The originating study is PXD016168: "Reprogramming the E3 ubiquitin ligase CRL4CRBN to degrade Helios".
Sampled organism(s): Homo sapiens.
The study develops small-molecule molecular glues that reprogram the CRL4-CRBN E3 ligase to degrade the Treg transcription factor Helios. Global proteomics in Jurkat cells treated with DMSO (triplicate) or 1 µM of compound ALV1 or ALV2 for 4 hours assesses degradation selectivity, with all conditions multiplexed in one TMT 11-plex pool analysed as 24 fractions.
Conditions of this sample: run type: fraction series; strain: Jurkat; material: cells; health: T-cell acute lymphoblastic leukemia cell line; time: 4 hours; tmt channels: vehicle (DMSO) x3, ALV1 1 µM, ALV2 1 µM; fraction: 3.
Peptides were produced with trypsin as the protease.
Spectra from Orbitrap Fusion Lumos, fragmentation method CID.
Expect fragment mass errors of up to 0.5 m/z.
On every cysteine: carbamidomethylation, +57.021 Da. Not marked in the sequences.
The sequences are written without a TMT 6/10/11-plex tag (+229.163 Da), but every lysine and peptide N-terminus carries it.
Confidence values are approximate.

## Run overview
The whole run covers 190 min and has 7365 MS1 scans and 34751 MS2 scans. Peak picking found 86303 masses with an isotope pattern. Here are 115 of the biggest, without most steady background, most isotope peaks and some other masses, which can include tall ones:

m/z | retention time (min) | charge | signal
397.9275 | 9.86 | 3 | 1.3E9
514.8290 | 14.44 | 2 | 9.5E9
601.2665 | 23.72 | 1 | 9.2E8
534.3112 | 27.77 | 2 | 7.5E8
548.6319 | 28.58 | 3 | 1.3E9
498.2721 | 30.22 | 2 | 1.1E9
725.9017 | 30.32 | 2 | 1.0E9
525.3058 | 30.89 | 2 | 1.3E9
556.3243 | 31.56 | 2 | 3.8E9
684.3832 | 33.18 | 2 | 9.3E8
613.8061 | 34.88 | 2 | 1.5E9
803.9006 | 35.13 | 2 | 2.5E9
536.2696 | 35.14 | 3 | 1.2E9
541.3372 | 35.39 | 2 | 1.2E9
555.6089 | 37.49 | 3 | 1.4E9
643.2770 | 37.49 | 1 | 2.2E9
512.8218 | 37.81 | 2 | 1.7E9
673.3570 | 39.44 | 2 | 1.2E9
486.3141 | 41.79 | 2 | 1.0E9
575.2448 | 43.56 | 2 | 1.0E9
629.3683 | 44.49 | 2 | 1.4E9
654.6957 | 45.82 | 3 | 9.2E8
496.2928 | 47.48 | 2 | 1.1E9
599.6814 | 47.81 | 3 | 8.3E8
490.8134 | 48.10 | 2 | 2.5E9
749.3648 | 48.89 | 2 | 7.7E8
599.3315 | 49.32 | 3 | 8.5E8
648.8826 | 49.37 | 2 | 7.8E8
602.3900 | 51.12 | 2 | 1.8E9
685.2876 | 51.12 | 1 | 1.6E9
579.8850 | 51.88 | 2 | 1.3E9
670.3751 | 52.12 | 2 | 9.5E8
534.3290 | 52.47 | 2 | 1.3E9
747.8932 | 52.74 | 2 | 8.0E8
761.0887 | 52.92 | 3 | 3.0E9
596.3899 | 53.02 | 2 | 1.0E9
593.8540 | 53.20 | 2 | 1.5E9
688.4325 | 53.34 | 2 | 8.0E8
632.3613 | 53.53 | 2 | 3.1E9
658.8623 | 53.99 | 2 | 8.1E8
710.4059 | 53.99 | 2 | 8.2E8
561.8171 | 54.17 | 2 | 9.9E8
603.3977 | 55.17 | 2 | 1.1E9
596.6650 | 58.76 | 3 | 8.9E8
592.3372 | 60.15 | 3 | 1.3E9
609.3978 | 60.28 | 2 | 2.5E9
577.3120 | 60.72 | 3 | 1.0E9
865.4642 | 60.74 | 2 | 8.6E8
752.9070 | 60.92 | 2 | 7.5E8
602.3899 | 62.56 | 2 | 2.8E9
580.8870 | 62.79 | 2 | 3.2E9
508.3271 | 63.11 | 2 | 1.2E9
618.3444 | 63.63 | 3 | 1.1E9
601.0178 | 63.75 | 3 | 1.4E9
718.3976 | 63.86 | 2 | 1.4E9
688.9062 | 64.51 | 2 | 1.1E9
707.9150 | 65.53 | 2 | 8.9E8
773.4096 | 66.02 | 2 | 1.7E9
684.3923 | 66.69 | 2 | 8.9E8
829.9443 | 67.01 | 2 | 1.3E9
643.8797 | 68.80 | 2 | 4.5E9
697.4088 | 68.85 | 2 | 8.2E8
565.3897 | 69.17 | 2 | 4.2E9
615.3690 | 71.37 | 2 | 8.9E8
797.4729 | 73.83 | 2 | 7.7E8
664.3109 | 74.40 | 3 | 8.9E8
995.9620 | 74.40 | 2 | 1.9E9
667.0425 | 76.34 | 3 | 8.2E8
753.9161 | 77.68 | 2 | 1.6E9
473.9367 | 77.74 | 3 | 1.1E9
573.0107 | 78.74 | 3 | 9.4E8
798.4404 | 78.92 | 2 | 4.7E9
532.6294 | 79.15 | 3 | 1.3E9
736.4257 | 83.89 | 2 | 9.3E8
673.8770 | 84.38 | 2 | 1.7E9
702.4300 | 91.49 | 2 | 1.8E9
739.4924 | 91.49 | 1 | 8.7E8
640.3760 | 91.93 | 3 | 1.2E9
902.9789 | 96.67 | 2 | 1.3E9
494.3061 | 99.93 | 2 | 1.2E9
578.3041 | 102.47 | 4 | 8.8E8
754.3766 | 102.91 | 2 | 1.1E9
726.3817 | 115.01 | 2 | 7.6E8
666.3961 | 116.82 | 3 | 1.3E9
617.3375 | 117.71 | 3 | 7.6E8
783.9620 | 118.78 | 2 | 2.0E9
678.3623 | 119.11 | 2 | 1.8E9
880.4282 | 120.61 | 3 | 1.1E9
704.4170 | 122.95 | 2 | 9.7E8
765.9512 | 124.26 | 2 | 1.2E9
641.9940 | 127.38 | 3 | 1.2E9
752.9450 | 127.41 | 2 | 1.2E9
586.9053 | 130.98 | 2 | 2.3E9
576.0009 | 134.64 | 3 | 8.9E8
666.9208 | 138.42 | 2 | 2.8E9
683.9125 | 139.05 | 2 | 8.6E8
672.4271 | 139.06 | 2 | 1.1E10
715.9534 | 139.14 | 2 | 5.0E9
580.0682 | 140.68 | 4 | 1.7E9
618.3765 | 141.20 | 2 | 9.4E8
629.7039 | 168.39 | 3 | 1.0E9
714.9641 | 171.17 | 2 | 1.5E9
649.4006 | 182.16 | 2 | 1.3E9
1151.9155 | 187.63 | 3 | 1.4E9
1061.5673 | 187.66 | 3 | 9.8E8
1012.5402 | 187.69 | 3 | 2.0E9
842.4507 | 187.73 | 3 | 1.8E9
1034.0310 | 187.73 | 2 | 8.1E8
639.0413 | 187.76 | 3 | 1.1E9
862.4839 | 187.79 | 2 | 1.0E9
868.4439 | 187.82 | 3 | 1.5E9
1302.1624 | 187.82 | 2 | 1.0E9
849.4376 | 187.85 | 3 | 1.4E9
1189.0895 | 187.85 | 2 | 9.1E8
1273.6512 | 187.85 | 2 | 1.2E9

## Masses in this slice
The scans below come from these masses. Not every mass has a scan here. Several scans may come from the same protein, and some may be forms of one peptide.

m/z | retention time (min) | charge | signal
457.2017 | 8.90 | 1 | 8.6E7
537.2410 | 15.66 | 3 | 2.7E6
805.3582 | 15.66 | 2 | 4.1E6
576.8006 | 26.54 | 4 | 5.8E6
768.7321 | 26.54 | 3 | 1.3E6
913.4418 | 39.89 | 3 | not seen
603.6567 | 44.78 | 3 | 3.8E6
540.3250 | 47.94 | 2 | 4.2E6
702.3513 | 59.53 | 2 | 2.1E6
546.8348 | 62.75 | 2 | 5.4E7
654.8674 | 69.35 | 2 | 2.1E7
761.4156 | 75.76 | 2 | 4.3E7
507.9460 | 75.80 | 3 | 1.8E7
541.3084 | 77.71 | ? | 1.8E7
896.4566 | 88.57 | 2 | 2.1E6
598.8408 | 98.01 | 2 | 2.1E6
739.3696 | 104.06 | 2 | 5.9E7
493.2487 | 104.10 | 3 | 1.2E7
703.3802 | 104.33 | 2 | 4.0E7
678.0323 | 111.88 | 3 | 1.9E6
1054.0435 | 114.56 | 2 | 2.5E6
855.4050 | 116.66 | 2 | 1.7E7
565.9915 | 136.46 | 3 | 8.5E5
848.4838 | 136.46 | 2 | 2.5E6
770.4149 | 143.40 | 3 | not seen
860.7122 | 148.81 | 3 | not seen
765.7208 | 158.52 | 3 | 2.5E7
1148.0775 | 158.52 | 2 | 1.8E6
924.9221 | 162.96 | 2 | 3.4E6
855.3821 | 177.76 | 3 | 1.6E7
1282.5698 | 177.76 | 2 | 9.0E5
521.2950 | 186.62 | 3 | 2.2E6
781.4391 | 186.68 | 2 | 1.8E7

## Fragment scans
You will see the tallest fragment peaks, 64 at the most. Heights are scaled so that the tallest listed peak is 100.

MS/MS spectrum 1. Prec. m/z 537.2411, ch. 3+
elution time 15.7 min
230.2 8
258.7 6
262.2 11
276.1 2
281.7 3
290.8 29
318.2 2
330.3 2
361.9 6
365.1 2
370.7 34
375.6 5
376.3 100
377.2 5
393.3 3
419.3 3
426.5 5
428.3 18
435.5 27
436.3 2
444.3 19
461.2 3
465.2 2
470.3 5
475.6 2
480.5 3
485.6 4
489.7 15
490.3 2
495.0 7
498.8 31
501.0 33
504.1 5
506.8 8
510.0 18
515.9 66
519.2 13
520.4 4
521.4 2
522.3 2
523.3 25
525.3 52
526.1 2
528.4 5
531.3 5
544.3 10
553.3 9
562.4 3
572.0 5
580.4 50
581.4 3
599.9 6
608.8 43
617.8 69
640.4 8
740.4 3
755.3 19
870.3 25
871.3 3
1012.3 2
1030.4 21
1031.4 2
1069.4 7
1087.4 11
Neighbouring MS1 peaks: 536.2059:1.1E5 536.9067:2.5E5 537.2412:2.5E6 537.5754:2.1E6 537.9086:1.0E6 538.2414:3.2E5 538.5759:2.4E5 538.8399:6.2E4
Fragment assignments: 262.2 = y(2)++; 290.8 = y(3)++; 370.7 = y(4)++; 376.3 = y(1)+; 377.2 = y(1)+ M+1; 393.3 = b(1)+; 428.3 = y(5)++; 435.5 = b(5)++; 506.8 = b(6)-H2O++; 515.9 = b(6)++; 523.3 = y(2)+; 525.3 = a(2)+; 544.3 = b(7)++; 553.3 = b(2)+; 562.4 = y(3)-H2O+; 580.4 = y(3)+; 581.4 = y(3)+ M+1; 608.8 = b(8)-H2O++ or y(8)++; 617.8 = b(8)++; 640.4 = b(3)+; 740.4 = y(4)+; 755.3 = b(4)+; 870.3 = b(5)+; 871.3 = b(5)+ M+1; 1030.4 = b(6)+; 1031.4 = b(6)+ M+1; 1069.4 = b(7)-H2O+; 1087.4 = b(7)+
Putative peptide: YCSDDCGM[Oxidation]K 99%
Source protein: CXXC-type zinc finger protein 1 (CXXC1, Q9P0U4)

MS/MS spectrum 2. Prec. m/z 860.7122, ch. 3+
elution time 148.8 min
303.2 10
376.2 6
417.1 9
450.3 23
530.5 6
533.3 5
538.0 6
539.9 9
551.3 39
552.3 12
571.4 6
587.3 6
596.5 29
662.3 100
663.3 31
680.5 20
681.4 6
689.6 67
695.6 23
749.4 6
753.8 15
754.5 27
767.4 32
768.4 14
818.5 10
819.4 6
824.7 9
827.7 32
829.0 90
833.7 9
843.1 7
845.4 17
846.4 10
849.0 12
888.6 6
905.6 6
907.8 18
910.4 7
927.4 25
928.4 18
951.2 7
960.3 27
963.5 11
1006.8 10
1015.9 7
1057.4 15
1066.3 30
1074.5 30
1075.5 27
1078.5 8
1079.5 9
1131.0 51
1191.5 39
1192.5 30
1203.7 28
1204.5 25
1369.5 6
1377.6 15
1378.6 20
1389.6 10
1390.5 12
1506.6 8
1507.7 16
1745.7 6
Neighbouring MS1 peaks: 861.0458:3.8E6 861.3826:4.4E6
Fragment assignments: 303.2 = y(2)+; 450.3 = y(3)+; 538.0 = y(8)++; 539.9 = b(8)++; 551.3 = y(4)+; 552.3 = y(4)+ M+1; 587.3 = b(9)-H2O++; 596.5 = b(9)++; 662.3 = b(4)+; 663.3 = b(4)+ M+1; 680.5 = y(5)+ or b(10)-H2O++; 689.6 = b(10)++; 695.6 = y(10)++; 749.4 = y(6)-H2O+; 753.8 = b(11)++; 767.4 = y(6)+; 768.4 = y(6)+ M+1; 818.5 = b(12)-H2O++; 827.7 = b(12)++; 907.8 = b(13)++; 910.4 = y(7)-NH3+; 927.4 = y(7)+; 928.4 = y(7)+ M+1; 960.3 = y(15)++; 963.5 = b(7)+; 1066.3 = b(16)++; 1074.5 = y(8)+; 1078.5 = b(8)+; 1131.0 = b(17)-H2O++; 1191.5 = b(9)+; 1192.5 = b(9)+ M+1; 1203.7 = b(18)++ or y(9)+; 1377.6 = b(10)+; 1389.6 = y(10)+; 1506.6 = b(11)+
Putative peptide: SDTEPGM[Oxidation]DLWEFCSETFQR 98%
Source protein: E3 ubiquitin-protein ligase RNF213 (RNF213, Q63HN8)

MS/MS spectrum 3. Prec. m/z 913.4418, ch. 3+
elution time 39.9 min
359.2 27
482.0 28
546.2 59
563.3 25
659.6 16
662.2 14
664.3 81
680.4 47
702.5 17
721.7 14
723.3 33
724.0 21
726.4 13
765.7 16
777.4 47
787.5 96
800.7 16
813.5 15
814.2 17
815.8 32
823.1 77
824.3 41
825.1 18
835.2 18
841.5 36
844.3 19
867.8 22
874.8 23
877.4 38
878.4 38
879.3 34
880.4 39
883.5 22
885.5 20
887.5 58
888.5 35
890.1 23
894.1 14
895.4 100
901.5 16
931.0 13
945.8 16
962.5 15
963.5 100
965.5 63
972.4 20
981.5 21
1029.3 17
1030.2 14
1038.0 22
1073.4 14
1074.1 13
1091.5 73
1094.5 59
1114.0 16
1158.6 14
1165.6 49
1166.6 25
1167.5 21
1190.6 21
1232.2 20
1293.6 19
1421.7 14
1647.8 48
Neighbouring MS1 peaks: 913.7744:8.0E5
Fragment assignments: 359.2 = b(1)+; 563.3 = y(5)+; 659.6 = b(10)++; 664.3 = y(6)+; 680.4 = b(4)+; 702.5 = y(13)-H2O++; 723.3 = b(11)++; 777.4 = y(7)+ or b(5)+; 787.5 = b(12)++; 823.1 = b(13)++; 878.4 = y(8)+; 887.5 = b(14)++; 931.0 = b(15)++; 945.8 = y(17)++; 963.5 = b(7)+; 965.5 = y(9)+; 972.4 = b(16)-H2O++ or y(18)-H2O++; 981.5 = y(18)++ or b(16)++; 1038.0 = b(17)++; 1073.4 = y(20)++ or b(8)-H2O+; 1091.5 = b(8)+; 1094.5 = y(10)+; 1158.6 = b(20)-H2O++; 1165.6 = y(11)+; 1166.6 = y(11)+ M+1; 1190.6 = y(22)++; 1232.2 = b(21)++; 1293.6 = y(12)+; 1421.7 = y(13)+; 1647.8 = y(15)+
Putative peptide: EPHSPADQPEQQAESTLTSAETR 99%
Source protein: Zinc finger protein 106 (ZNF106, Q9H2Y7)

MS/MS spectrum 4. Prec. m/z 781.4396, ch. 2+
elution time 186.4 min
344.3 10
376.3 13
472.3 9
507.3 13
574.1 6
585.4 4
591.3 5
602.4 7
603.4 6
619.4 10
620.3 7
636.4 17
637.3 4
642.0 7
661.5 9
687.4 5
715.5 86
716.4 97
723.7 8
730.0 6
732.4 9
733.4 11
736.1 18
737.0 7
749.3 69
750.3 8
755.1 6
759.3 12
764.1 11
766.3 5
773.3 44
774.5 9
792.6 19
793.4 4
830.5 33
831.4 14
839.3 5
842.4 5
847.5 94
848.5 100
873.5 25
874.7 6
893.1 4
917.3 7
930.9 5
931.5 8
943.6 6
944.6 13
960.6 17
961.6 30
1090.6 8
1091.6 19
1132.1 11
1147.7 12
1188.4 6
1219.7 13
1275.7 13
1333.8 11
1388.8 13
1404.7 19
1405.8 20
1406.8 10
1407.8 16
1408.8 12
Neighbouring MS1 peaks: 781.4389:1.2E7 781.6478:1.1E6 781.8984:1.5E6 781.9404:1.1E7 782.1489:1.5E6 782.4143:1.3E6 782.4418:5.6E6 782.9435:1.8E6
Fragment assignments: 344.3 = b(1)+; 472.3 = b(2)+; 585.4 = y(4)-NH3+; 591.3 = a(3)+; 619.4 = b(3)+; 715.5 = y(5)+; 732.4 = b(4)+; 773.3 = p-NH3++; 830.5 = y(6)+; 831.4 = y(6)+ M+1; 847.5 = b(5)+; 960.6 = b(6)+; 1090.6 = y(8)+
Putative peptide: NQFLDIWQLR 99%
Source protein: E3 ubiquitin-protein ligase RNF213 (RNF213, Q63HN8)

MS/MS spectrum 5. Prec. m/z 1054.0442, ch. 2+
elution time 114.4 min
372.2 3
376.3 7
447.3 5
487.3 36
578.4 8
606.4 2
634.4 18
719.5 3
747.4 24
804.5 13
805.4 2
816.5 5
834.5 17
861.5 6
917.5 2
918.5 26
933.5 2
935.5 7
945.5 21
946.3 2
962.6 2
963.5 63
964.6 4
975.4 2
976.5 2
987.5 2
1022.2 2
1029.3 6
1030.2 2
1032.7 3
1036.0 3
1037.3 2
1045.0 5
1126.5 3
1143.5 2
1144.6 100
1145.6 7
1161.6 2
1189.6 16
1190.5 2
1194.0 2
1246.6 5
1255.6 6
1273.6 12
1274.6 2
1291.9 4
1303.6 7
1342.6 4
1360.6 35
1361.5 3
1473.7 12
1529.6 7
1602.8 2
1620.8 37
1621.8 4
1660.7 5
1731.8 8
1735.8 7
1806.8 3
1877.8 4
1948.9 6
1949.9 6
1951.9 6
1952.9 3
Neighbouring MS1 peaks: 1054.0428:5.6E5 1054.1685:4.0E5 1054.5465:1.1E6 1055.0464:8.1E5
Fragment assignments: 372.2 = b(2)+; 376.3 = y(1)+; 447.3 = y(2)+; 487.3 = b(3)+; 578.4 = y(3)+; 634.4 = b(4)+; 719.5 = a(5)+; 747.4 = b(5)+; 804.5 = y(5)+; 805.4 = y(5)+ M+1; 816.5 = b(6)-H2O+; 834.5 = b(6)+; 861.5 = y(6)+; 918.5 = y(7)+; 935.5 = a(7)+; 945.5 = b(7)-H2O+; 946.3 = b(7)-H2O+ M+1; 963.5 = b(7)+; 964.6 = b(7)+ M+1; 1032.7 = a(8)+; 1045.0 = p-H2O++; 1126.5 = y(9)-H2O+; 1144.6 = y(9)+; 1145.6 = y(9)+ M+1; 1189.6 = b(9)+; 1190.5 = b(9)+ M+1; 1246.6 = b(10)+; 1255.6 = y(10)-H2O+; 1273.6 = y(10)+; 1274.6 = y(10)+ M+1; 1303.6 = b(11)+; 1342.6 = y(11)-H2O+; 1360.6 = y(11)+; 1361.5 = y(11)+ M+1; 1473.7 = y(12)+; 1529.6 = b(13)+; 1602.8 = y(13)-H2O+; 1620.8 = y(13)+; 1621.8 = y(13)+ M+1; 1660.7 = b(14)+; 1731.8 = b(15)+; 1735.8 = y(14)+; 1806.8 = y(15)+
Putative peptide: AADFLSEPEGGPEMAK 99%
Source protein: E3 ubiquitin-protein ligase RNF213 (RNF213, Q63HN8)

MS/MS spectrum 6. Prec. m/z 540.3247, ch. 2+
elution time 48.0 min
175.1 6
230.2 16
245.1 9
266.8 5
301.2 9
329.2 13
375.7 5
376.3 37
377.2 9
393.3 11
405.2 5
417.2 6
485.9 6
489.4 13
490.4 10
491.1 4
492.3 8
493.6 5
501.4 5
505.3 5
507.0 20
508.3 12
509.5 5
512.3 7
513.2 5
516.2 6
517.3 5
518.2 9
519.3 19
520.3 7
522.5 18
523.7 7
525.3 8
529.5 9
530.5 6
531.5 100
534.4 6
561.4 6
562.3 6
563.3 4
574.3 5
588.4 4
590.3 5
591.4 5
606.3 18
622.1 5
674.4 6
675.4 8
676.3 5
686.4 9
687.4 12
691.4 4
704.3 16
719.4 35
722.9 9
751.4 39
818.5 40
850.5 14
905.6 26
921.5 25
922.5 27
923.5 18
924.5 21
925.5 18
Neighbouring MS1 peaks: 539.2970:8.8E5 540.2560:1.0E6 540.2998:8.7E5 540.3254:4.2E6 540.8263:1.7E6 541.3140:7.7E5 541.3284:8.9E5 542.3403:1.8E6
Fragment assignments: 175.1 = y(1)+; 245.1 = y(2)-NH3+; 301.2 = a(1)+; 329.2 = b(1)+; 376.3 = y(6)++; 492.3 = b(2)+; 531.5 = p-H2O++; 606.3 = b(3)+; 691.4 = a(4)+; 719.4 = b(4)+; 751.4 = y(6)+; 818.5 = b(5)+; 905.6 = b(6)+
Putative peptide: VYNLVSR 95%
Source protein: Zinc finger protein 106 (ZNF106, Q9H2Y7)

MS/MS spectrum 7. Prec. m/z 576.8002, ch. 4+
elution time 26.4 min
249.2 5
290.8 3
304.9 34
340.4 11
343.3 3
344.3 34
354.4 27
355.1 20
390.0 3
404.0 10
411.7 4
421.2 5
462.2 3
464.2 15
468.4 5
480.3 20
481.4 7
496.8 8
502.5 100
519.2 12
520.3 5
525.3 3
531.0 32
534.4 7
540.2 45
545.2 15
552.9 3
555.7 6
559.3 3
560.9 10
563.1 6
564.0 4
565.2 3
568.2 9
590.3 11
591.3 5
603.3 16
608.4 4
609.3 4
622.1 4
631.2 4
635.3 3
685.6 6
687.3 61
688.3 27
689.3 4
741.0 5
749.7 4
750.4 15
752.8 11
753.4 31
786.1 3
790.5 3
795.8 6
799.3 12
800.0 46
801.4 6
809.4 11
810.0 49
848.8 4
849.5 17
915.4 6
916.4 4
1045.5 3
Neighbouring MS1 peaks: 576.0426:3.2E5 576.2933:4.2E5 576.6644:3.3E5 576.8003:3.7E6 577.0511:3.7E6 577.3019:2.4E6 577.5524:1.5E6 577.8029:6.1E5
Fragment assignments: 304.9 = b(3)++; 343.3 = b(1)+; 344.3 = y(6)++; 354.4 = b(4)++; 404.0 = b(5)++; 462.2 = b(2)-H2O+; 464.2 = b(10)+++; 480.3 = b(2)+; 481.4 = b(2)+ M+1; 502.5 = b(11)+++; 519.2 = y(4)+; 520.3 = y(4)+ M+1; 540.2 = b(12)+++; 590.3 = y(5)+; 608.4 = b(3)+; 687.3 = y(6)+; 688.3 = y(6)+ M+1; 749.7 = y(13)++; 752.8 = b(11)++; 799.3 = y(14)++; 809.4 = b(12)++; 915.4 = y(8)+; 916.4 = y(8)+ M+1
Putative peptide: LHQVVETSHEDLPASQER 99%
Source protein: Mitotic checkpoint serine/threonine-protein kinase BUB1 (BUB1, O43683)

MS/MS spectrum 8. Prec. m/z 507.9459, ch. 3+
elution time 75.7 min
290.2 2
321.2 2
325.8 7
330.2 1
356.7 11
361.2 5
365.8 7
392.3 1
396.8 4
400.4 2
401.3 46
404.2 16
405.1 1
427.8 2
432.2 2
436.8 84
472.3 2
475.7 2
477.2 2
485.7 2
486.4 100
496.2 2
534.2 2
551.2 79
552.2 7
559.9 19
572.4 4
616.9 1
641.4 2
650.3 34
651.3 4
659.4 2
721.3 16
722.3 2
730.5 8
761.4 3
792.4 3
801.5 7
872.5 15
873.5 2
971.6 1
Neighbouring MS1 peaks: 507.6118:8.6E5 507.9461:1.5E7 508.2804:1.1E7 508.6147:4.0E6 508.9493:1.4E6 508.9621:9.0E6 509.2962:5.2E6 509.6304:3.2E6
Fragment assignments: 290.2 = y(2)+; 325.8 = y(5)++; 361.2 = y(6)++; 396.8 = y(7)++; 401.3 = b(6)++; 404.2 = y(3)+; 405.1 = y(3)+ M+1; 427.8 = b(7)-H2O++; 436.8 = b(7)++; 475.7 = y(9)++; 477.2 = b(8)-H2O++; 486.4 = b(8)++; 551.2 = y(4)+; 552.2 = y(4)+ M+1; 559.9 = b(9)++; 572.4 = b(3)+; 641.4 = b(4)-H2O+; 650.3 = y(5)+; 651.3 = y(5)+ M+1; 659.4 = b(4)+; 721.3 = y(6)+; 722.3 = y(6)+ M+1; 730.5 = b(5)+; 792.4 = y(7)+; 801.5 = b(6)+; 872.5 = b(7)+; 873.5 = b(7)+ M+1; 971.6 = b(8)+
Putative peptide: QTLSAAAVFNDR 99%
Source protein: E3 ubiquitin-protein ligase RNF213 (RNF213, Q63HN8)

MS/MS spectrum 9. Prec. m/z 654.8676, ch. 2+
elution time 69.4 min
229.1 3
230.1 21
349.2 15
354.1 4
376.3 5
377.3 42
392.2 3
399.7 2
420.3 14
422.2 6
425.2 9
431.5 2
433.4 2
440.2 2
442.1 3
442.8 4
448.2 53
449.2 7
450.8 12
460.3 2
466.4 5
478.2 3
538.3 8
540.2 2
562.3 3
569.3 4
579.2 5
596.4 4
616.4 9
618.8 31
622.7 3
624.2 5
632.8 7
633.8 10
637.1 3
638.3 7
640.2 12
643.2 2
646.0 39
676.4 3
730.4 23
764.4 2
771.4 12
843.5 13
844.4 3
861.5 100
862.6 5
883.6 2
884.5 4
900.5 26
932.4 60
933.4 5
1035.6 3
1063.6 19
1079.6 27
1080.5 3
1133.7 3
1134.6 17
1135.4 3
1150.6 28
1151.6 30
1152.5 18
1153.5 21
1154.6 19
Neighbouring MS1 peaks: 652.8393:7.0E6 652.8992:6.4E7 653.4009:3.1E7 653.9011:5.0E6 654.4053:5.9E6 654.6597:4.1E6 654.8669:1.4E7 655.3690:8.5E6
Fragment assignments: 229.1 = y(2)-NH3+; 349.2 = a(1)+; 377.3 = b(1)+; 392.2 = y(3)-NH3+; 420.3 = a(2)+; 448.2 = b(2)+; 562.3 = y(5)-NH3+; 579.2 = y(5)+; 616.4 = b(4)+; 646.0 = p-H2O++; 676.4 = y(6)-NH3+; 730.4 = b(5)+; 764.4 = y(7)+; 843.5 = b(6)+; 861.5 = y(8)+; 862.6 = y(8)+ M+1; 883.6 = b(7)-NH3+; 900.5 = b(7)+; 932.4 = y(9)+; 933.4 = y(9)+ M+1; 1035.6 = a(8)+; 1063.6 = b(8)+; 1134.6 = b(9)+; 1135.4 = b(9)+ M+1
Putative peptide: FAPANLGYAR 99%
Source protein: Transmembrane 7 superfamily member 3 (TM7SF3, Q9NS93)

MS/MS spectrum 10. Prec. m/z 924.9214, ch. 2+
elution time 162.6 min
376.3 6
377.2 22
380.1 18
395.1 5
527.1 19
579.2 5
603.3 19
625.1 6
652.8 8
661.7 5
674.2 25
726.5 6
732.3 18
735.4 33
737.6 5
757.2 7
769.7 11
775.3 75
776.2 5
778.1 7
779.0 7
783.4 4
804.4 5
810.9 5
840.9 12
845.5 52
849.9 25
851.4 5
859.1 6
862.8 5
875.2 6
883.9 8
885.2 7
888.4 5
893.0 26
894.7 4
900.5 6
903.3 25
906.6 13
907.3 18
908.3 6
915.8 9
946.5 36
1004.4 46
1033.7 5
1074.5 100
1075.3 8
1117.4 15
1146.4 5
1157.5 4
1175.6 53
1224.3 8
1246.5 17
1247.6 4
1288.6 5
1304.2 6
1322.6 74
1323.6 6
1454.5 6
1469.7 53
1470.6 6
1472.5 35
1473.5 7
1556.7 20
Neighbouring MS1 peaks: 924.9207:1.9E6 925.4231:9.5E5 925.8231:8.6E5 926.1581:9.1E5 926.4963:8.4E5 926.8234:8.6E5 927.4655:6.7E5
Fragment assignments: 377.2 = b(1)+; 380.1 = y(3)+; 527.1 = y(4)+; 603.3 = b(3)+; 674.2 = y(5)+; 732.3 = b(4)+; 757.2 = y(6)-H2O+; 775.3 = y(6)+; 776.2 = y(6)+ M+1; 845.5 = b(5)+; 903.3 = y(7)+; 915.8 = p-H2O++; 946.5 = b(6)+; 1004.4 = y(8)+; 1074.5 = b(7)+; 1117.4 = y(9)+; 1157.5 = b(8)-H2O+; 1175.6 = b(8)+; 1246.5 = y(10)+; 1247.6 = y(10)+ M+1; 1322.6 = b(9)+; 1323.6 = b(9)+ M+1; 1454.5 = y(12)-H2O+; 1469.7 = b(10)+; 1470.6 = b(10)+ M+1; 1472.5 = y(12)+; 1473.5 = y(12)+ M+1; 1556.7 = b(11)+
Putative peptide: FPEELTQTFM[Oxidation]SCN 99%
Source protein: Elongation factor 1-gamma (EEF1G, P26641)

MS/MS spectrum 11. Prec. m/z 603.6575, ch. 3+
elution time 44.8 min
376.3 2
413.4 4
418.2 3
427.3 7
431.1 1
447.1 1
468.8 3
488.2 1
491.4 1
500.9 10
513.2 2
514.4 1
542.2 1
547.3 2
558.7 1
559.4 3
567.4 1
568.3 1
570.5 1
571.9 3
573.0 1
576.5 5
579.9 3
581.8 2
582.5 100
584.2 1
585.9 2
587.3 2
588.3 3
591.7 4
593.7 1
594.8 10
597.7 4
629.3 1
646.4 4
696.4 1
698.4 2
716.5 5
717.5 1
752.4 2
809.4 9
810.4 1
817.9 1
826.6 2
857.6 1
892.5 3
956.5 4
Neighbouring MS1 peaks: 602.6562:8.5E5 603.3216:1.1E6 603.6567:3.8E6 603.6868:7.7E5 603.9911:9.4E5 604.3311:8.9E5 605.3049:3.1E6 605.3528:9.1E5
Fragment assignments: 427.3 = b(6)++; 500.9 = b(7)++; 547.3 = y(9)++; 559.4 = y(5)+; 582.5 = b(8)++; 646.4 = y(6)+; 716.5 = b(5)+; 717.5 = b(5)+ M+1; 752.4 = b(12)-H2O++; 809.4 = y(7)+; 810.4 = y(7)+ M+1; 956.5 = y(8)+
Putative peptide: QALSSHM[Oxidation]YSASLLR 99%
Source protein: Mitotic checkpoint serine/threonine-protein kinase BUB1 (BUB1, O43683)

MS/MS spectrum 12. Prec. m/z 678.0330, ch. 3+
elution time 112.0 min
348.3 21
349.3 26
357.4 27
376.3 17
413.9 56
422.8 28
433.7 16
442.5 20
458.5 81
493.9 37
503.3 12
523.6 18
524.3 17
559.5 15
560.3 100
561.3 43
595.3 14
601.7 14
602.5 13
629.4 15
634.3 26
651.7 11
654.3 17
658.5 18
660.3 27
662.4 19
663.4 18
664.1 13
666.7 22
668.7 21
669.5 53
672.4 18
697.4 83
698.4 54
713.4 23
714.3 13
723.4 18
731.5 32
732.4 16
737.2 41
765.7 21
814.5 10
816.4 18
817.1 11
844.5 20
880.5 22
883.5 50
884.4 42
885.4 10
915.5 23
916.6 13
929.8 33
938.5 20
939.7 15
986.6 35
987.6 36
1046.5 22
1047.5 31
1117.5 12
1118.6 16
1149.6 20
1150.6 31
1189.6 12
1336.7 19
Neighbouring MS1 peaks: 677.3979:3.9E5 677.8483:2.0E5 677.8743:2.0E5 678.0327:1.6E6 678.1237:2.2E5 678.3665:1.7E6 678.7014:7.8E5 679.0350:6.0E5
Fragment assignments: 349.3 = y(6)++; 442.5 = y(7)++; 458.5 = b(7)++; 493.9 = b(8)++; 503.3 = y(4)+; 523.6 = y(8)++; 559.5 = y(9)++; 560.3 = y(5)+; 561.3 = y(5)+ M+1; 595.3 = y(10)++; 651.7 = y(11)++; 668.7 = b(10)++; 672.4 = p-H2O+++; 697.4 = y(6)+; 713.4 = b(5)-H2O+; 714.3 = b(5)-H2O+ M+1; 731.5 = b(5)+; 732.4 = b(5)+ M+1; 737.2 = b(11)++; 765.7 = b(12)++; 816.4 = b(13)++; 844.5 = b(6)+; 883.5 = y(7)+; 915.5 = b(7)+; 916.6 = b(7)+ M+1; 929.8 = b(15)++; 986.6 = b(8)+; 1046.5 = y(8)+; 1117.5 = y(9)+; 1149.6 = b(9)+
Putative peptide: EAVTTIAAYWHGTQVR 99%
Source protein: a variant or close relative of Unconventional myosin-Ib (MYO1B, O43795)

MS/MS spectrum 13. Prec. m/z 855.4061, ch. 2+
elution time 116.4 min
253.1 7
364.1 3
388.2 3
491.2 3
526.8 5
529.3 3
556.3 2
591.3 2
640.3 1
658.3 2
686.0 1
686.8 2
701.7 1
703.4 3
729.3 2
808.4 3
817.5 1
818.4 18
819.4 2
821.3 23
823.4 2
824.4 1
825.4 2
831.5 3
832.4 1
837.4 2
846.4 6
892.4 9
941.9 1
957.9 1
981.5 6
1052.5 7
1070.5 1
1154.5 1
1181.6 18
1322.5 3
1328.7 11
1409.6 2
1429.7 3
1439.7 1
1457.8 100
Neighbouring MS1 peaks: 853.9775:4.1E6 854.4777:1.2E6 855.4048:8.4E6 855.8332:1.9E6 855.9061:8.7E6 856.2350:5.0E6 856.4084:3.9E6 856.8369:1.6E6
Fragment assignments: 253.1 = y(2)+; 364.1 = y(3)-H2O+; 388.2 = b(2)+; 529.3 = y(4)+; 556.3 = b(4)+; 658.3 = y(5)+; 703.4 = b(5)+; 729.3 = y(6)+; 818.4 = b(6)+; 819.4 = b(6)+ M+1; 846.4 = p-H2O++; 892.4 = y(7)+; 981.5 = b(7)+; 1052.5 = b(8)+; 1181.6 = b(9)+; 1322.5 = y(11)+; 1328.7 = b(10)+; 1429.7 = a(11)+; 1457.8 = b(11)+
Putative peptide: ASPAFDYAEFEPH 99%
Source protein: Surfeit locus protein 2 (SURF2, Q15527)

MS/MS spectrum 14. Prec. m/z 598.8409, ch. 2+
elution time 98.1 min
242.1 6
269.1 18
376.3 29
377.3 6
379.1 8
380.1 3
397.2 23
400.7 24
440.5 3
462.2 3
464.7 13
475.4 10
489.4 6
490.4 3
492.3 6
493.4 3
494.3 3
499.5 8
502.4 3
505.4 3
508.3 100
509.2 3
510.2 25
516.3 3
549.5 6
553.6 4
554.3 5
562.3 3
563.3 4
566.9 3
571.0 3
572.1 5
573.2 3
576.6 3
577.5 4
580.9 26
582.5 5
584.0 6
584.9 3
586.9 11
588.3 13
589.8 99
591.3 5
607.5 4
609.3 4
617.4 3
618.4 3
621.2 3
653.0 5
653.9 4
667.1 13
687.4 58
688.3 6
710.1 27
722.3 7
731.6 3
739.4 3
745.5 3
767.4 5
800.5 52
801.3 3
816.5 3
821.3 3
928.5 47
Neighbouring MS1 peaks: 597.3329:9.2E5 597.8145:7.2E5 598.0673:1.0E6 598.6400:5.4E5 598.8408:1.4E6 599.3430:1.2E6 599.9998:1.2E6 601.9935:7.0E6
Fragment assignments: 269.1 = y(2)+; 376.3 = a(2)+; 379.1 = y(3)-H2O+; 397.2 = y(3)+; 475.4 = b(3)+; 492.3 = y(4)-H2O+; 510.2 = y(4)+; 588.3 = b(4)+; 589.8 = p-H2O++; 591.3 = y(5)-H2O+; 609.3 = y(5)+; 687.4 = b(5)+; 688.3 = b(5)+ M+1; 722.3 = y(6)+; 800.5 = b(6)+; 928.5 = b(7)+
Putative peptide: SSALVIQSY 99%
Source protein: Unconventional myosin-Ib (MYO1B, O43795)

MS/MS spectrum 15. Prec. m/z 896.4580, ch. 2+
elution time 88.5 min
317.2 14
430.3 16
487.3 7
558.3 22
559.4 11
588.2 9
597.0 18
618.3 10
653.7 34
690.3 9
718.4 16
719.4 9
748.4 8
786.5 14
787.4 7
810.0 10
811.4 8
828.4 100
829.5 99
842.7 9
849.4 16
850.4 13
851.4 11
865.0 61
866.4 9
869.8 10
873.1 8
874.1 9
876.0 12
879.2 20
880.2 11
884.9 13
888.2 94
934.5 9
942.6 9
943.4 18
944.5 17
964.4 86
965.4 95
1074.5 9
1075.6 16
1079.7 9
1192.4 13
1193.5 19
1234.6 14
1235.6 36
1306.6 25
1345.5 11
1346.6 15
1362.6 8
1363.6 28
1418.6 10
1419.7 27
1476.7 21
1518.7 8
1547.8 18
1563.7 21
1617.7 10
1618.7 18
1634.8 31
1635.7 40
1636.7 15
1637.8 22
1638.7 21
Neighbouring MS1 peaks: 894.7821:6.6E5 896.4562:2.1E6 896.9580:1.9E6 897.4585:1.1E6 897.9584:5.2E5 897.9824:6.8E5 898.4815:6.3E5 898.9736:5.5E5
Fragment assignments: 317.2 = b(1)+; 430.3 = b(2)+; 487.3 = y(4)+; 558.3 = b(3)+; 559.4 = b(3)+ M+1; 690.3 = a(4)+; 718.4 = b(4)+; 719.4 = b(4)+ M+1; 811.4 = y(7)-NH3+; 828.4 = y(7)+; 849.4 = b(5)+; 943.4 = y(8)+; 964.4 = b(6)+; 1074.5 = y(9)+; 1192.4 = b(8)+; 1234.6 = y(10)+; 1345.5 = y(11)-NH3+; 1362.6 = y(11)+; 1418.6 = b(10)+; 1518.7 = a(11)+; 1617.7 = b(12)+
Putative peptide: SLQCMDNNLLQAR 99%
Source protein: Zinc finger protein 106 (ZNF106, Q9H2Y7)

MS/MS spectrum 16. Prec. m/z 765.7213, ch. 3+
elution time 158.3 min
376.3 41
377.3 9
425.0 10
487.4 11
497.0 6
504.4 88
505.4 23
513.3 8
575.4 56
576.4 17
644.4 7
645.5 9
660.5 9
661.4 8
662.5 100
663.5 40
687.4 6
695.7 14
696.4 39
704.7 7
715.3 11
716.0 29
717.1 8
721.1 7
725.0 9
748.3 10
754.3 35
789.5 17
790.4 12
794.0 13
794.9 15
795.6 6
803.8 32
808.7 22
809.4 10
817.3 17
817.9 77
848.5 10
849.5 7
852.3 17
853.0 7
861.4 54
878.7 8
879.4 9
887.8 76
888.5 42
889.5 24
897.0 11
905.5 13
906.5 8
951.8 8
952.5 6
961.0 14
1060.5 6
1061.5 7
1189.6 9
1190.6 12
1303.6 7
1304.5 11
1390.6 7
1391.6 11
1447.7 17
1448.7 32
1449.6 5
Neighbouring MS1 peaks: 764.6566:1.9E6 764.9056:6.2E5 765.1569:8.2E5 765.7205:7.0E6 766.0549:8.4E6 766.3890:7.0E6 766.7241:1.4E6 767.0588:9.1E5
Fragment assignments: 376.3 = y(1)+; 377.3 = y(1)+ M+1; 425.0 = y(5)++; 487.4 = y(2)-NH3+; 497.0 = y(7)++; 504.4 = y(2)+; 505.4 = y(2)+ M+1; 513.3 = b(2)+; 575.4 = y(3)+; 576.4 = y(3)+ M+1; 644.4 = y(4)-H2O+; 645.5 = y(4)-NH3+; 660.5 = b(3)+; 662.5 = y(4)+; 663.5 = y(4)+ M+1; 704.7 = y(11)++; 715.3 = b(11)-H2O++; 754.3 = y(12)++; 789.5 = b(4)+; 817.3 = b(12)++; 848.5 = y(5)+; 861.4 = b(13)++; 887.8 = b(14)-H2O++; 888.5 = b(5)+; 889.5 = b(5)+ M+1; 905.5 = y(6)+; 906.5 = y(6)+ M+1; 1060.5 = b(7)+; 1189.6 = b(8)+; 1303.6 = b(9)+; 1390.6 = b(10)+; 1447.7 = b(11)+
Putative peptide: PWFEVGDENSGWSAQK 99%
Source protein: General vesicular transport factor p115 (USO1, O60763)

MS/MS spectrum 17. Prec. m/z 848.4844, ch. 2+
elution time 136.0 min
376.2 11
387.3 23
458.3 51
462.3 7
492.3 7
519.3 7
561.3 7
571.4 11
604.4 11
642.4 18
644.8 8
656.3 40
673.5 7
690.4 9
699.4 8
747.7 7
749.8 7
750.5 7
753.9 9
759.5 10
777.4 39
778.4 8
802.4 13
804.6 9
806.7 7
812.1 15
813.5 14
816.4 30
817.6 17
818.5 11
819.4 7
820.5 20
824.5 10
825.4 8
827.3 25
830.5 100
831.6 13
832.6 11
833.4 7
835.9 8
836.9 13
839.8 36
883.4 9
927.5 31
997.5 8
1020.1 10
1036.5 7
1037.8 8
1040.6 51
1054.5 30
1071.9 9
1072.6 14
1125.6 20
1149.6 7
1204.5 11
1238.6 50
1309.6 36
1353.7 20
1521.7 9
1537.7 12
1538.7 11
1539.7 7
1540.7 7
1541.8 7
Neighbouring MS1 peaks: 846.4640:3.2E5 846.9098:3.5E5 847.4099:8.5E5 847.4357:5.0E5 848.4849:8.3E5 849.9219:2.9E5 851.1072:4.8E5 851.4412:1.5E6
Fragment assignments: 376.2 = y(7)-H2O++; 387.3 = y(3)+; 458.3 = b(2)+; 571.4 = b(3)+; 642.4 = b(4)+; 656.3 = y(6)+; 699.4 = b(5)+; 813.5 = b(6)+; 839.8 = p-H2O++; 883.4 = y(8)+; 927.5 = b(7)+; 997.5 = y(9)+; 1036.5 = y(10)-H2O+; 1040.6 = b(8)+; 1054.5 = y(10)+; 1125.6 = y(11)+; 1238.6 = y(12)+; 1309.6 = b(11)+; 1353.7 = y(13)+; 1521.7 = b(13)+
Putative peptide: LDLAGNNIPGDVLR 99%
Source protein: Leucine-rich repeat-containing protein 45 (LRRC45, Q96CN5)

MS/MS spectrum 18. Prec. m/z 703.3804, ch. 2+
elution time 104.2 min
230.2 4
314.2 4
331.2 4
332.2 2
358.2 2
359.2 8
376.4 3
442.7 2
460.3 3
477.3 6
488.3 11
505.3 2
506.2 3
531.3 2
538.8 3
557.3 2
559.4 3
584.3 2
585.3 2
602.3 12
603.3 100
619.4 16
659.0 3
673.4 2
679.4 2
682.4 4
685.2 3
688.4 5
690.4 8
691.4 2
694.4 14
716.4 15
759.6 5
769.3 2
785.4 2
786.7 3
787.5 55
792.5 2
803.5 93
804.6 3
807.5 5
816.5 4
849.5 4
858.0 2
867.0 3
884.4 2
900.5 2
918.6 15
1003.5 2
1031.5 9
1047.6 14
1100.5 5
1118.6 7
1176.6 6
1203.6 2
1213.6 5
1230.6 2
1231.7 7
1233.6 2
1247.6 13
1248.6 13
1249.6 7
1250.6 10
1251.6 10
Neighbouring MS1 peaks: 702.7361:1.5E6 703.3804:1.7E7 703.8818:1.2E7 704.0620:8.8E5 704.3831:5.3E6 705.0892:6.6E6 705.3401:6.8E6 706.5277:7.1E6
Fragment assignments: 331.2 = a(1)+; 358.2 = y(3)-NH3+; 359.2 = b(1)+; 460.3 = a(2)+; 488.3 = b(2)+; 505.3 = y(4)-NH3+; 602.3 = y(5)-NH3+; 603.3 = b(3)+; 619.4 = y(5)+; 673.4 = y(6)-NH3+; 688.4 = a(4)+; 690.4 = y(6)+; 691.4 = y(6)+ M+1; 694.4 = p-H2O++; 716.4 = b(4)+; 769.3 = b(5)-H2O+; 787.5 = b(5)+; 803.5 = y(7)+; 804.6 = y(7)+ M+1; 884.4 = b(6)+; 900.5 = y(8)-H2O+; 918.6 = y(8)+; 1031.5 = b(7)+; 1047.6 = y(9)+; 1100.5 = b(8)-H2O+; 1118.6 = b(8)+; 1213.6 = b(9)-H2O+; 1231.7 = b(9)+
Putative peptide: EEDLAPFSLR 99%
Source protein: E3 ubiquitin-protein ligase RNF213 (RNF213, Q63HN8)

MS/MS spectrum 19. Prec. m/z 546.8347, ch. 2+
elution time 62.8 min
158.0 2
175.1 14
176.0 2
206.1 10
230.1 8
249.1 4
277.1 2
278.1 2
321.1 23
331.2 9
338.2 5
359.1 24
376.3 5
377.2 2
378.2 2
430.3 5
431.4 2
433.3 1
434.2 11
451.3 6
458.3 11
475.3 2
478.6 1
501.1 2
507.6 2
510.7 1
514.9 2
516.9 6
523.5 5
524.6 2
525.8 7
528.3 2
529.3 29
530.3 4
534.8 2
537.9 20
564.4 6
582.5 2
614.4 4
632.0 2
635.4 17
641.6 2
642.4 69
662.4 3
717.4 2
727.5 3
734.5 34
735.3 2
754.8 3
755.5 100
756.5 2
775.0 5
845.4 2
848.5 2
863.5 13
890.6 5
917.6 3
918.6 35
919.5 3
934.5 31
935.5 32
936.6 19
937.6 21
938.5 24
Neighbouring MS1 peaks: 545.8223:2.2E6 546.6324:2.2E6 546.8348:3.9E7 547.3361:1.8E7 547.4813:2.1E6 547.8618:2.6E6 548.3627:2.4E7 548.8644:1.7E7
Fragment assignments: 158.0 = y(1)-NH3+; 175.1 = y(1)+; 321.1 = y(2)-NH3+; 331.2 = a(1)+; 338.2 = y(2)+; 359.1 = b(1)+; 430.3 = a(2)+; 434.2 = y(3)-NH3+; 451.3 = y(3)+; 458.3 = b(2)+; 529.3 = b(3)+; 530.3 = b(3)+ M+1; 537.9 = p-H2O++; 564.4 = y(4)+; 614.4 = a(4)+; 635.4 = y(5)+; 642.4 = b(4)+; 727.5 = a(5)+; 734.5 = y(6)+; 735.3 = y(6)+ M+1; 755.5 = b(5)+; 756.5 = b(5)+ M+1; 890.6 = a(6)+; 918.6 = b(6)+; 919.5 = b(6)+ M+1
Putative peptide: EVAILYR 99%
Source protein: E3 ubiquitin-protein ligase RNF213 (RNF213, Q63HN8)

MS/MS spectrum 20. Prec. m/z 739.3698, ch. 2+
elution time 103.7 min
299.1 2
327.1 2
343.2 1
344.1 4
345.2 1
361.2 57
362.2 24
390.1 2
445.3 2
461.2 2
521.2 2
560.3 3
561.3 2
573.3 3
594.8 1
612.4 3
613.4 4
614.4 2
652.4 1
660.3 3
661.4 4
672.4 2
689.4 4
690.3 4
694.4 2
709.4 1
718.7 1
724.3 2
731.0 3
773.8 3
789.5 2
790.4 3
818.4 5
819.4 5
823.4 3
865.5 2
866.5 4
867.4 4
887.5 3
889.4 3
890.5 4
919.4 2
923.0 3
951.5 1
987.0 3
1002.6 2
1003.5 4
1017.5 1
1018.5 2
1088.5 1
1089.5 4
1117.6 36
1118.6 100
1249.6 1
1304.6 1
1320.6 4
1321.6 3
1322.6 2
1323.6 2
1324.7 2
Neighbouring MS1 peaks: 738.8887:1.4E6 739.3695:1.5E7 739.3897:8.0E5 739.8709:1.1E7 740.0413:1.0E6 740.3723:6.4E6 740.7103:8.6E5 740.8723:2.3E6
Fragment assignments: 344.1 = y(2)-NH3+; 361.2 = y(2)+; 390.1 = b(1)+; 461.2 = b(2)+; 560.3 = b(3)+; 660.3 = y(5)+; 661.4 = a(4)+; 689.4 = b(4)+; 790.4 = a(5)+; 818.4 = b(5)+; 889.4 = b(6)+; 1002.6 = b(7)+; 1089.5 = a(8)+; 1117.6 = b(8)+
Putative peptide: CAVEEALDWR 99%
Source protein: E3 ubiquitin-protein ligase RNF213 (RNF213, Q63HN8)

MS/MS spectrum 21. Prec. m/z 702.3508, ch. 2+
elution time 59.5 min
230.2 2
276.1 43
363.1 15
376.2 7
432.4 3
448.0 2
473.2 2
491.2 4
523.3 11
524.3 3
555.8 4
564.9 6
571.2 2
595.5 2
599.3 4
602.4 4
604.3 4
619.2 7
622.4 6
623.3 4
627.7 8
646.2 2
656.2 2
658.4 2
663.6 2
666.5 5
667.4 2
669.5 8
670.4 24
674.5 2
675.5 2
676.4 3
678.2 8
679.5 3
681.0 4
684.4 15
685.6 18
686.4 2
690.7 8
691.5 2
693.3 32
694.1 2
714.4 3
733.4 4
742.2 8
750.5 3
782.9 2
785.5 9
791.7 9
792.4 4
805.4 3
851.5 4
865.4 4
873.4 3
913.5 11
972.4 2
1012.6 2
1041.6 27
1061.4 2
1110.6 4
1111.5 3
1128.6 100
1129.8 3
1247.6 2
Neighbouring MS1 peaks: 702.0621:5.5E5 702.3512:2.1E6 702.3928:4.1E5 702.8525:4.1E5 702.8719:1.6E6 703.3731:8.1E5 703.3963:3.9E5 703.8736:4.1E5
Fragment assignments: 276.1 = y(2)+; 363.1 = y(3)+; 473.2 = y(4)-H2O+; 491.2 = y(4)+; 599.3 = b(3)+; 619.2 = y(5)+; 693.3 = p-H2O++; 785.5 = b(4)+; 805.4 = y(6)+; 913.5 = b(5)+; 1041.6 = b(6)+; 1061.4 = y(8)+; 1110.6 = b(7)-H2O+; 1128.6 = b(7)+; 1129.8 = b(7)+ M+1
Putative peptide: IQQWQQSPC 99%
Source protein: CXXC-type zinc finger protein 1 (CXXC1, Q9P0U4)

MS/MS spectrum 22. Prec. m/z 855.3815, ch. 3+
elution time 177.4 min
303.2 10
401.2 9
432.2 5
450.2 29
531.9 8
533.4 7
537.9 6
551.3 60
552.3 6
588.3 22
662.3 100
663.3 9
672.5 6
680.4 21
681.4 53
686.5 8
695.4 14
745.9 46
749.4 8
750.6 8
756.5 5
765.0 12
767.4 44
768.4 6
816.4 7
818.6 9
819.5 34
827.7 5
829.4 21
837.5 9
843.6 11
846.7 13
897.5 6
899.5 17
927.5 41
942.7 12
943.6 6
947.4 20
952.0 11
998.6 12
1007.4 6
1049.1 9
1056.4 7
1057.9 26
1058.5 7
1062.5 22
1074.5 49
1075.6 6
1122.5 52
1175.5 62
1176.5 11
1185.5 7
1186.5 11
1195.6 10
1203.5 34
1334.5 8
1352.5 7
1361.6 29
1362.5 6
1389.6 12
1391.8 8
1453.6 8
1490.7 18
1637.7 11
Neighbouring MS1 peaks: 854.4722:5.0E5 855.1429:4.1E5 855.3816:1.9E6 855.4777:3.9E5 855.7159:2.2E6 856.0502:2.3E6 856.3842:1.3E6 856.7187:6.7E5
Relative to scan 2, the neutral mass is about 15.99 Da lighter. Recurring here: that scan's y(3)+, y(4)+, y(6)+, y(7)+, y(8)+, y(8)++, y(10)+ and y(10)++. Shifted by that mass, divided by the ion's charge: that scan's b(7)+ to 947.4, b(8)+ to 1062.5, b(8)++ to 531.9, b(9)+ to 1175.5, b(9)++ to 588.3.
Fragment assignments: 303.2 = y(2)+; 450.2 = y(3)+; 531.9 = b(8)++; 537.9 = y(8)++; 551.3 = y(4)+; 552.3 = y(4)+ M+1; 588.3 = b(9)++; 662.3 = b(4)+; 663.3 = b(4)+ M+1; 672.5 = b(10)-H2O++; 680.4 = y(5)+; 681.4 = b(10)++; 686.5 = y(10)-H2O++; 695.4 = y(10)++; 745.9 = b(11)++; 749.4 = y(6)-H2O+; 767.4 = y(6)+; 768.4 = y(6)+ M+1; 816.4 = b(6)+; 819.5 = b(12)++; 899.5 = b(13)++; 927.5 = y(7)+; 947.4 = b(7)+; 952.0 = y(15)++; 998.6 = b(15)-H2O++; 1049.1 = b(16)-H2O++; 1056.4 = y(8)-H2O+; 1057.9 = b(16)++ or y(17)-H2O++; 1062.5 = b(8)+; 1074.5 = y(8)+; 1075.6 = y(8)+ M+1; 1122.5 = b(17)-H2O++; 1175.5 = b(9)+; 1176.5 = b(9)+ M+1; 1185.5 = y(9)-H2O+; 1186.5 = b(18)-H2O++ or y(9)-NH3+; 1195.6 = b(18)++; 1203.5 = y(9)+; 1361.6 = b(10)+; 1362.5 = b(10)+ M+1; 1389.6 = y(10)+; 1490.7 = b(11)+; 1637.7 = b(12)+
Putative peptide: SDTEPGMDLWEFCSETFQR 99%
Source protein: E3 ubiquitin-protein ligase RNF213 (RNF213, Q63HN8)

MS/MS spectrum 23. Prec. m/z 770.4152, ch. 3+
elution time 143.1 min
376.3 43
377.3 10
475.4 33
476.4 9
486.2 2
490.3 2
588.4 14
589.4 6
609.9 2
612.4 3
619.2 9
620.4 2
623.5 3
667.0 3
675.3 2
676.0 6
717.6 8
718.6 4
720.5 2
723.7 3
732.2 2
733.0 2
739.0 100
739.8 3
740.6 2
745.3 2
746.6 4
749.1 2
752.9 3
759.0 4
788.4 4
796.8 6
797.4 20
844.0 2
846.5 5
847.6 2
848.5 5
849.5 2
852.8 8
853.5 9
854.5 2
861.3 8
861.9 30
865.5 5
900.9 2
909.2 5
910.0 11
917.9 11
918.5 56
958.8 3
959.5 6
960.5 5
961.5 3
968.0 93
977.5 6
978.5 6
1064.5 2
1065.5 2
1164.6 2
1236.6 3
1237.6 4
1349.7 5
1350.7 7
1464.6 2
Fragment assignments: 376.3 = y(1)+; 377.3 = y(1)+ M+1; 475.4 = y(2)+; 476.4 = y(2)+ M+1; 490.3 = b(2)+; 588.4 = y(3)+; 589.4 = y(3)+ M+1; 619.2 = b(3)+ or b(9)++; 623.5 = y(9)++; 675.3 = b(10)++; 717.6 = y(4)+; 718.6 = y(4)+ M+1; 720.5 = b(4)+; 796.8 = b(12)++; 848.5 = b(5)+; 849.5 = b(5)+ M+1; 852.8 = b(13)-H2O++ or b(13)-NH3++; 917.9 = b(14)++; 959.5 = b(6)-H2O+; 977.5 = b(6)+; 1064.5 = b(7)+; 1065.5 = b(7)+ M+1; 1236.6 = b(9)+; 1349.7 = b(10)+
Putative peptide: LFETQESGDLNEELVK 99%
Source protein: E3 ubiquitin-protein ligase MIB1 (MIB1, Q86YT6)

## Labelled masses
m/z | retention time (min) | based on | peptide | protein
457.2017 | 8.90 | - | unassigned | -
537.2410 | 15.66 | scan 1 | YCSDDCGM[Oxidation]K | CXXC1
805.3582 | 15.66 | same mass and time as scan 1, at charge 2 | YCSDDCGM[Oxidation]K | CXXC1
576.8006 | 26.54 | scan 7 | LHQVVETSHEDLPASQER | BUB1
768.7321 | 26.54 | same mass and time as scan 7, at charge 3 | LHQVVETSHEDLPASQER | BUB1
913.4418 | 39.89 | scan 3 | EPHSPADQPEQQAESTLTSAETR | ZNF106
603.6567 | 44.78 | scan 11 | QALSSHM[Oxidation]YSASLLR | BUB1
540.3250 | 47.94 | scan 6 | VYNLVSR | ZNF106
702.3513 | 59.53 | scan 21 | IQQWQQSPC | CXXC1
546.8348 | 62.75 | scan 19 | EVAILYR | RNF213
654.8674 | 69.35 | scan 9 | FAPANLGYAR | TM7SF3
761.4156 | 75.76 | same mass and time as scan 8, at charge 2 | QTLSAAAVFNDR | RNF213
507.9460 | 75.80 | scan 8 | QTLSAAAVFNDR | RNF213
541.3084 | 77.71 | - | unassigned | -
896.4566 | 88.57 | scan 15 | SLQCMDNNLLQAR | ZNF106
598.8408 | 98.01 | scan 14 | SSALVIQSY | MYO1B
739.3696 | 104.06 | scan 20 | CAVEEALDWR | RNF213
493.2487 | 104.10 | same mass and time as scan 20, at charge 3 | CAVEEALDWR | RNF213
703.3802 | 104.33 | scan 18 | EEDLAPFSLR | RNF213
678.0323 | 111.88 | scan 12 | EAVTTIAAYWHGTQVR | a variant or close relative of MYO1B
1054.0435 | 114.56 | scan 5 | AADFLSEPEGGPEMAK | RNF213
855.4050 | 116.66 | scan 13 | ASPAFDYAEFEPH | SURF2
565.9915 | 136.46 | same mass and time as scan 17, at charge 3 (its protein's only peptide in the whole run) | LDLAGNNIPGDVLR | LRRC45 (rests on one peptide)
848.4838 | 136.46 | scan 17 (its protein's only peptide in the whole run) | LDLAGNNIPGDVLR | LRRC45 (rests on one peptide)
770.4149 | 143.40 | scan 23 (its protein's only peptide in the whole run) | LFETQESGDLNEELVK | MIB1 (rests on one peptide)
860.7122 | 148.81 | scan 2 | SDTEPGM[Oxidation]DLWEFCSETFQR | RNF213
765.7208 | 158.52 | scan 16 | PWFEVGDENSGWSAQK | USO1
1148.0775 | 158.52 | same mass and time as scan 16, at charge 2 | PWFEVGDENSGWSAQK | USO1
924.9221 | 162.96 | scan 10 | FPEELTQTFM[Oxidation]SCN | EEF1G
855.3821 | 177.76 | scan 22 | SDTEPGMDLWEFCSETFQR | RNF213
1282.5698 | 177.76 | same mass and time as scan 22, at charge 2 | SDTEPGMDLWEFCSETFQR | RNF213
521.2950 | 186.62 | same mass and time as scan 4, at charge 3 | NQFLDIWQLR | RNF213
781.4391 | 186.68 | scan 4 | NQFLDIWQLR | RNF213

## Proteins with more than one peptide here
- Scans 1 and 21: 2 peptides of CXXC-type zinc finger protein 1 (CXXC1, Q9P0U4). These scans cover residues 390-398 and 412-420 of its 656 residues.
- Scans 2, 4, 5, 8, 18, 19, 20 and 22: 7 peptides of E3 ubiquitin-protein ligase RNF213 (RNF213, Q63HN8). These scans cover residues 1114-1123, 1134-1143, 1972-1983, 2148-2166, 2286-2295, 4239-4254 and 4378-4384 of its 5207 residues.
- Scans 3, 6 and 15: 3 peptides of Zinc finger protein 106 (ZNF106, Q9H2Y7). These scans cover residues 1066-1078, 1325-1347 and 1555-1561 of its 1883 residues.
- Scans 7 and 11: 2 peptides of Mitotic checkpoint serine/threonine-protein kinase BUB1 (BUB1, O43683). These scans cover residues 300-317 and 664-677 of its 1085 residues.
- Scans 12 and 14: 2 peptides of Unconventional myosin-Ib (MYO1B, O43795) or of its close relatives.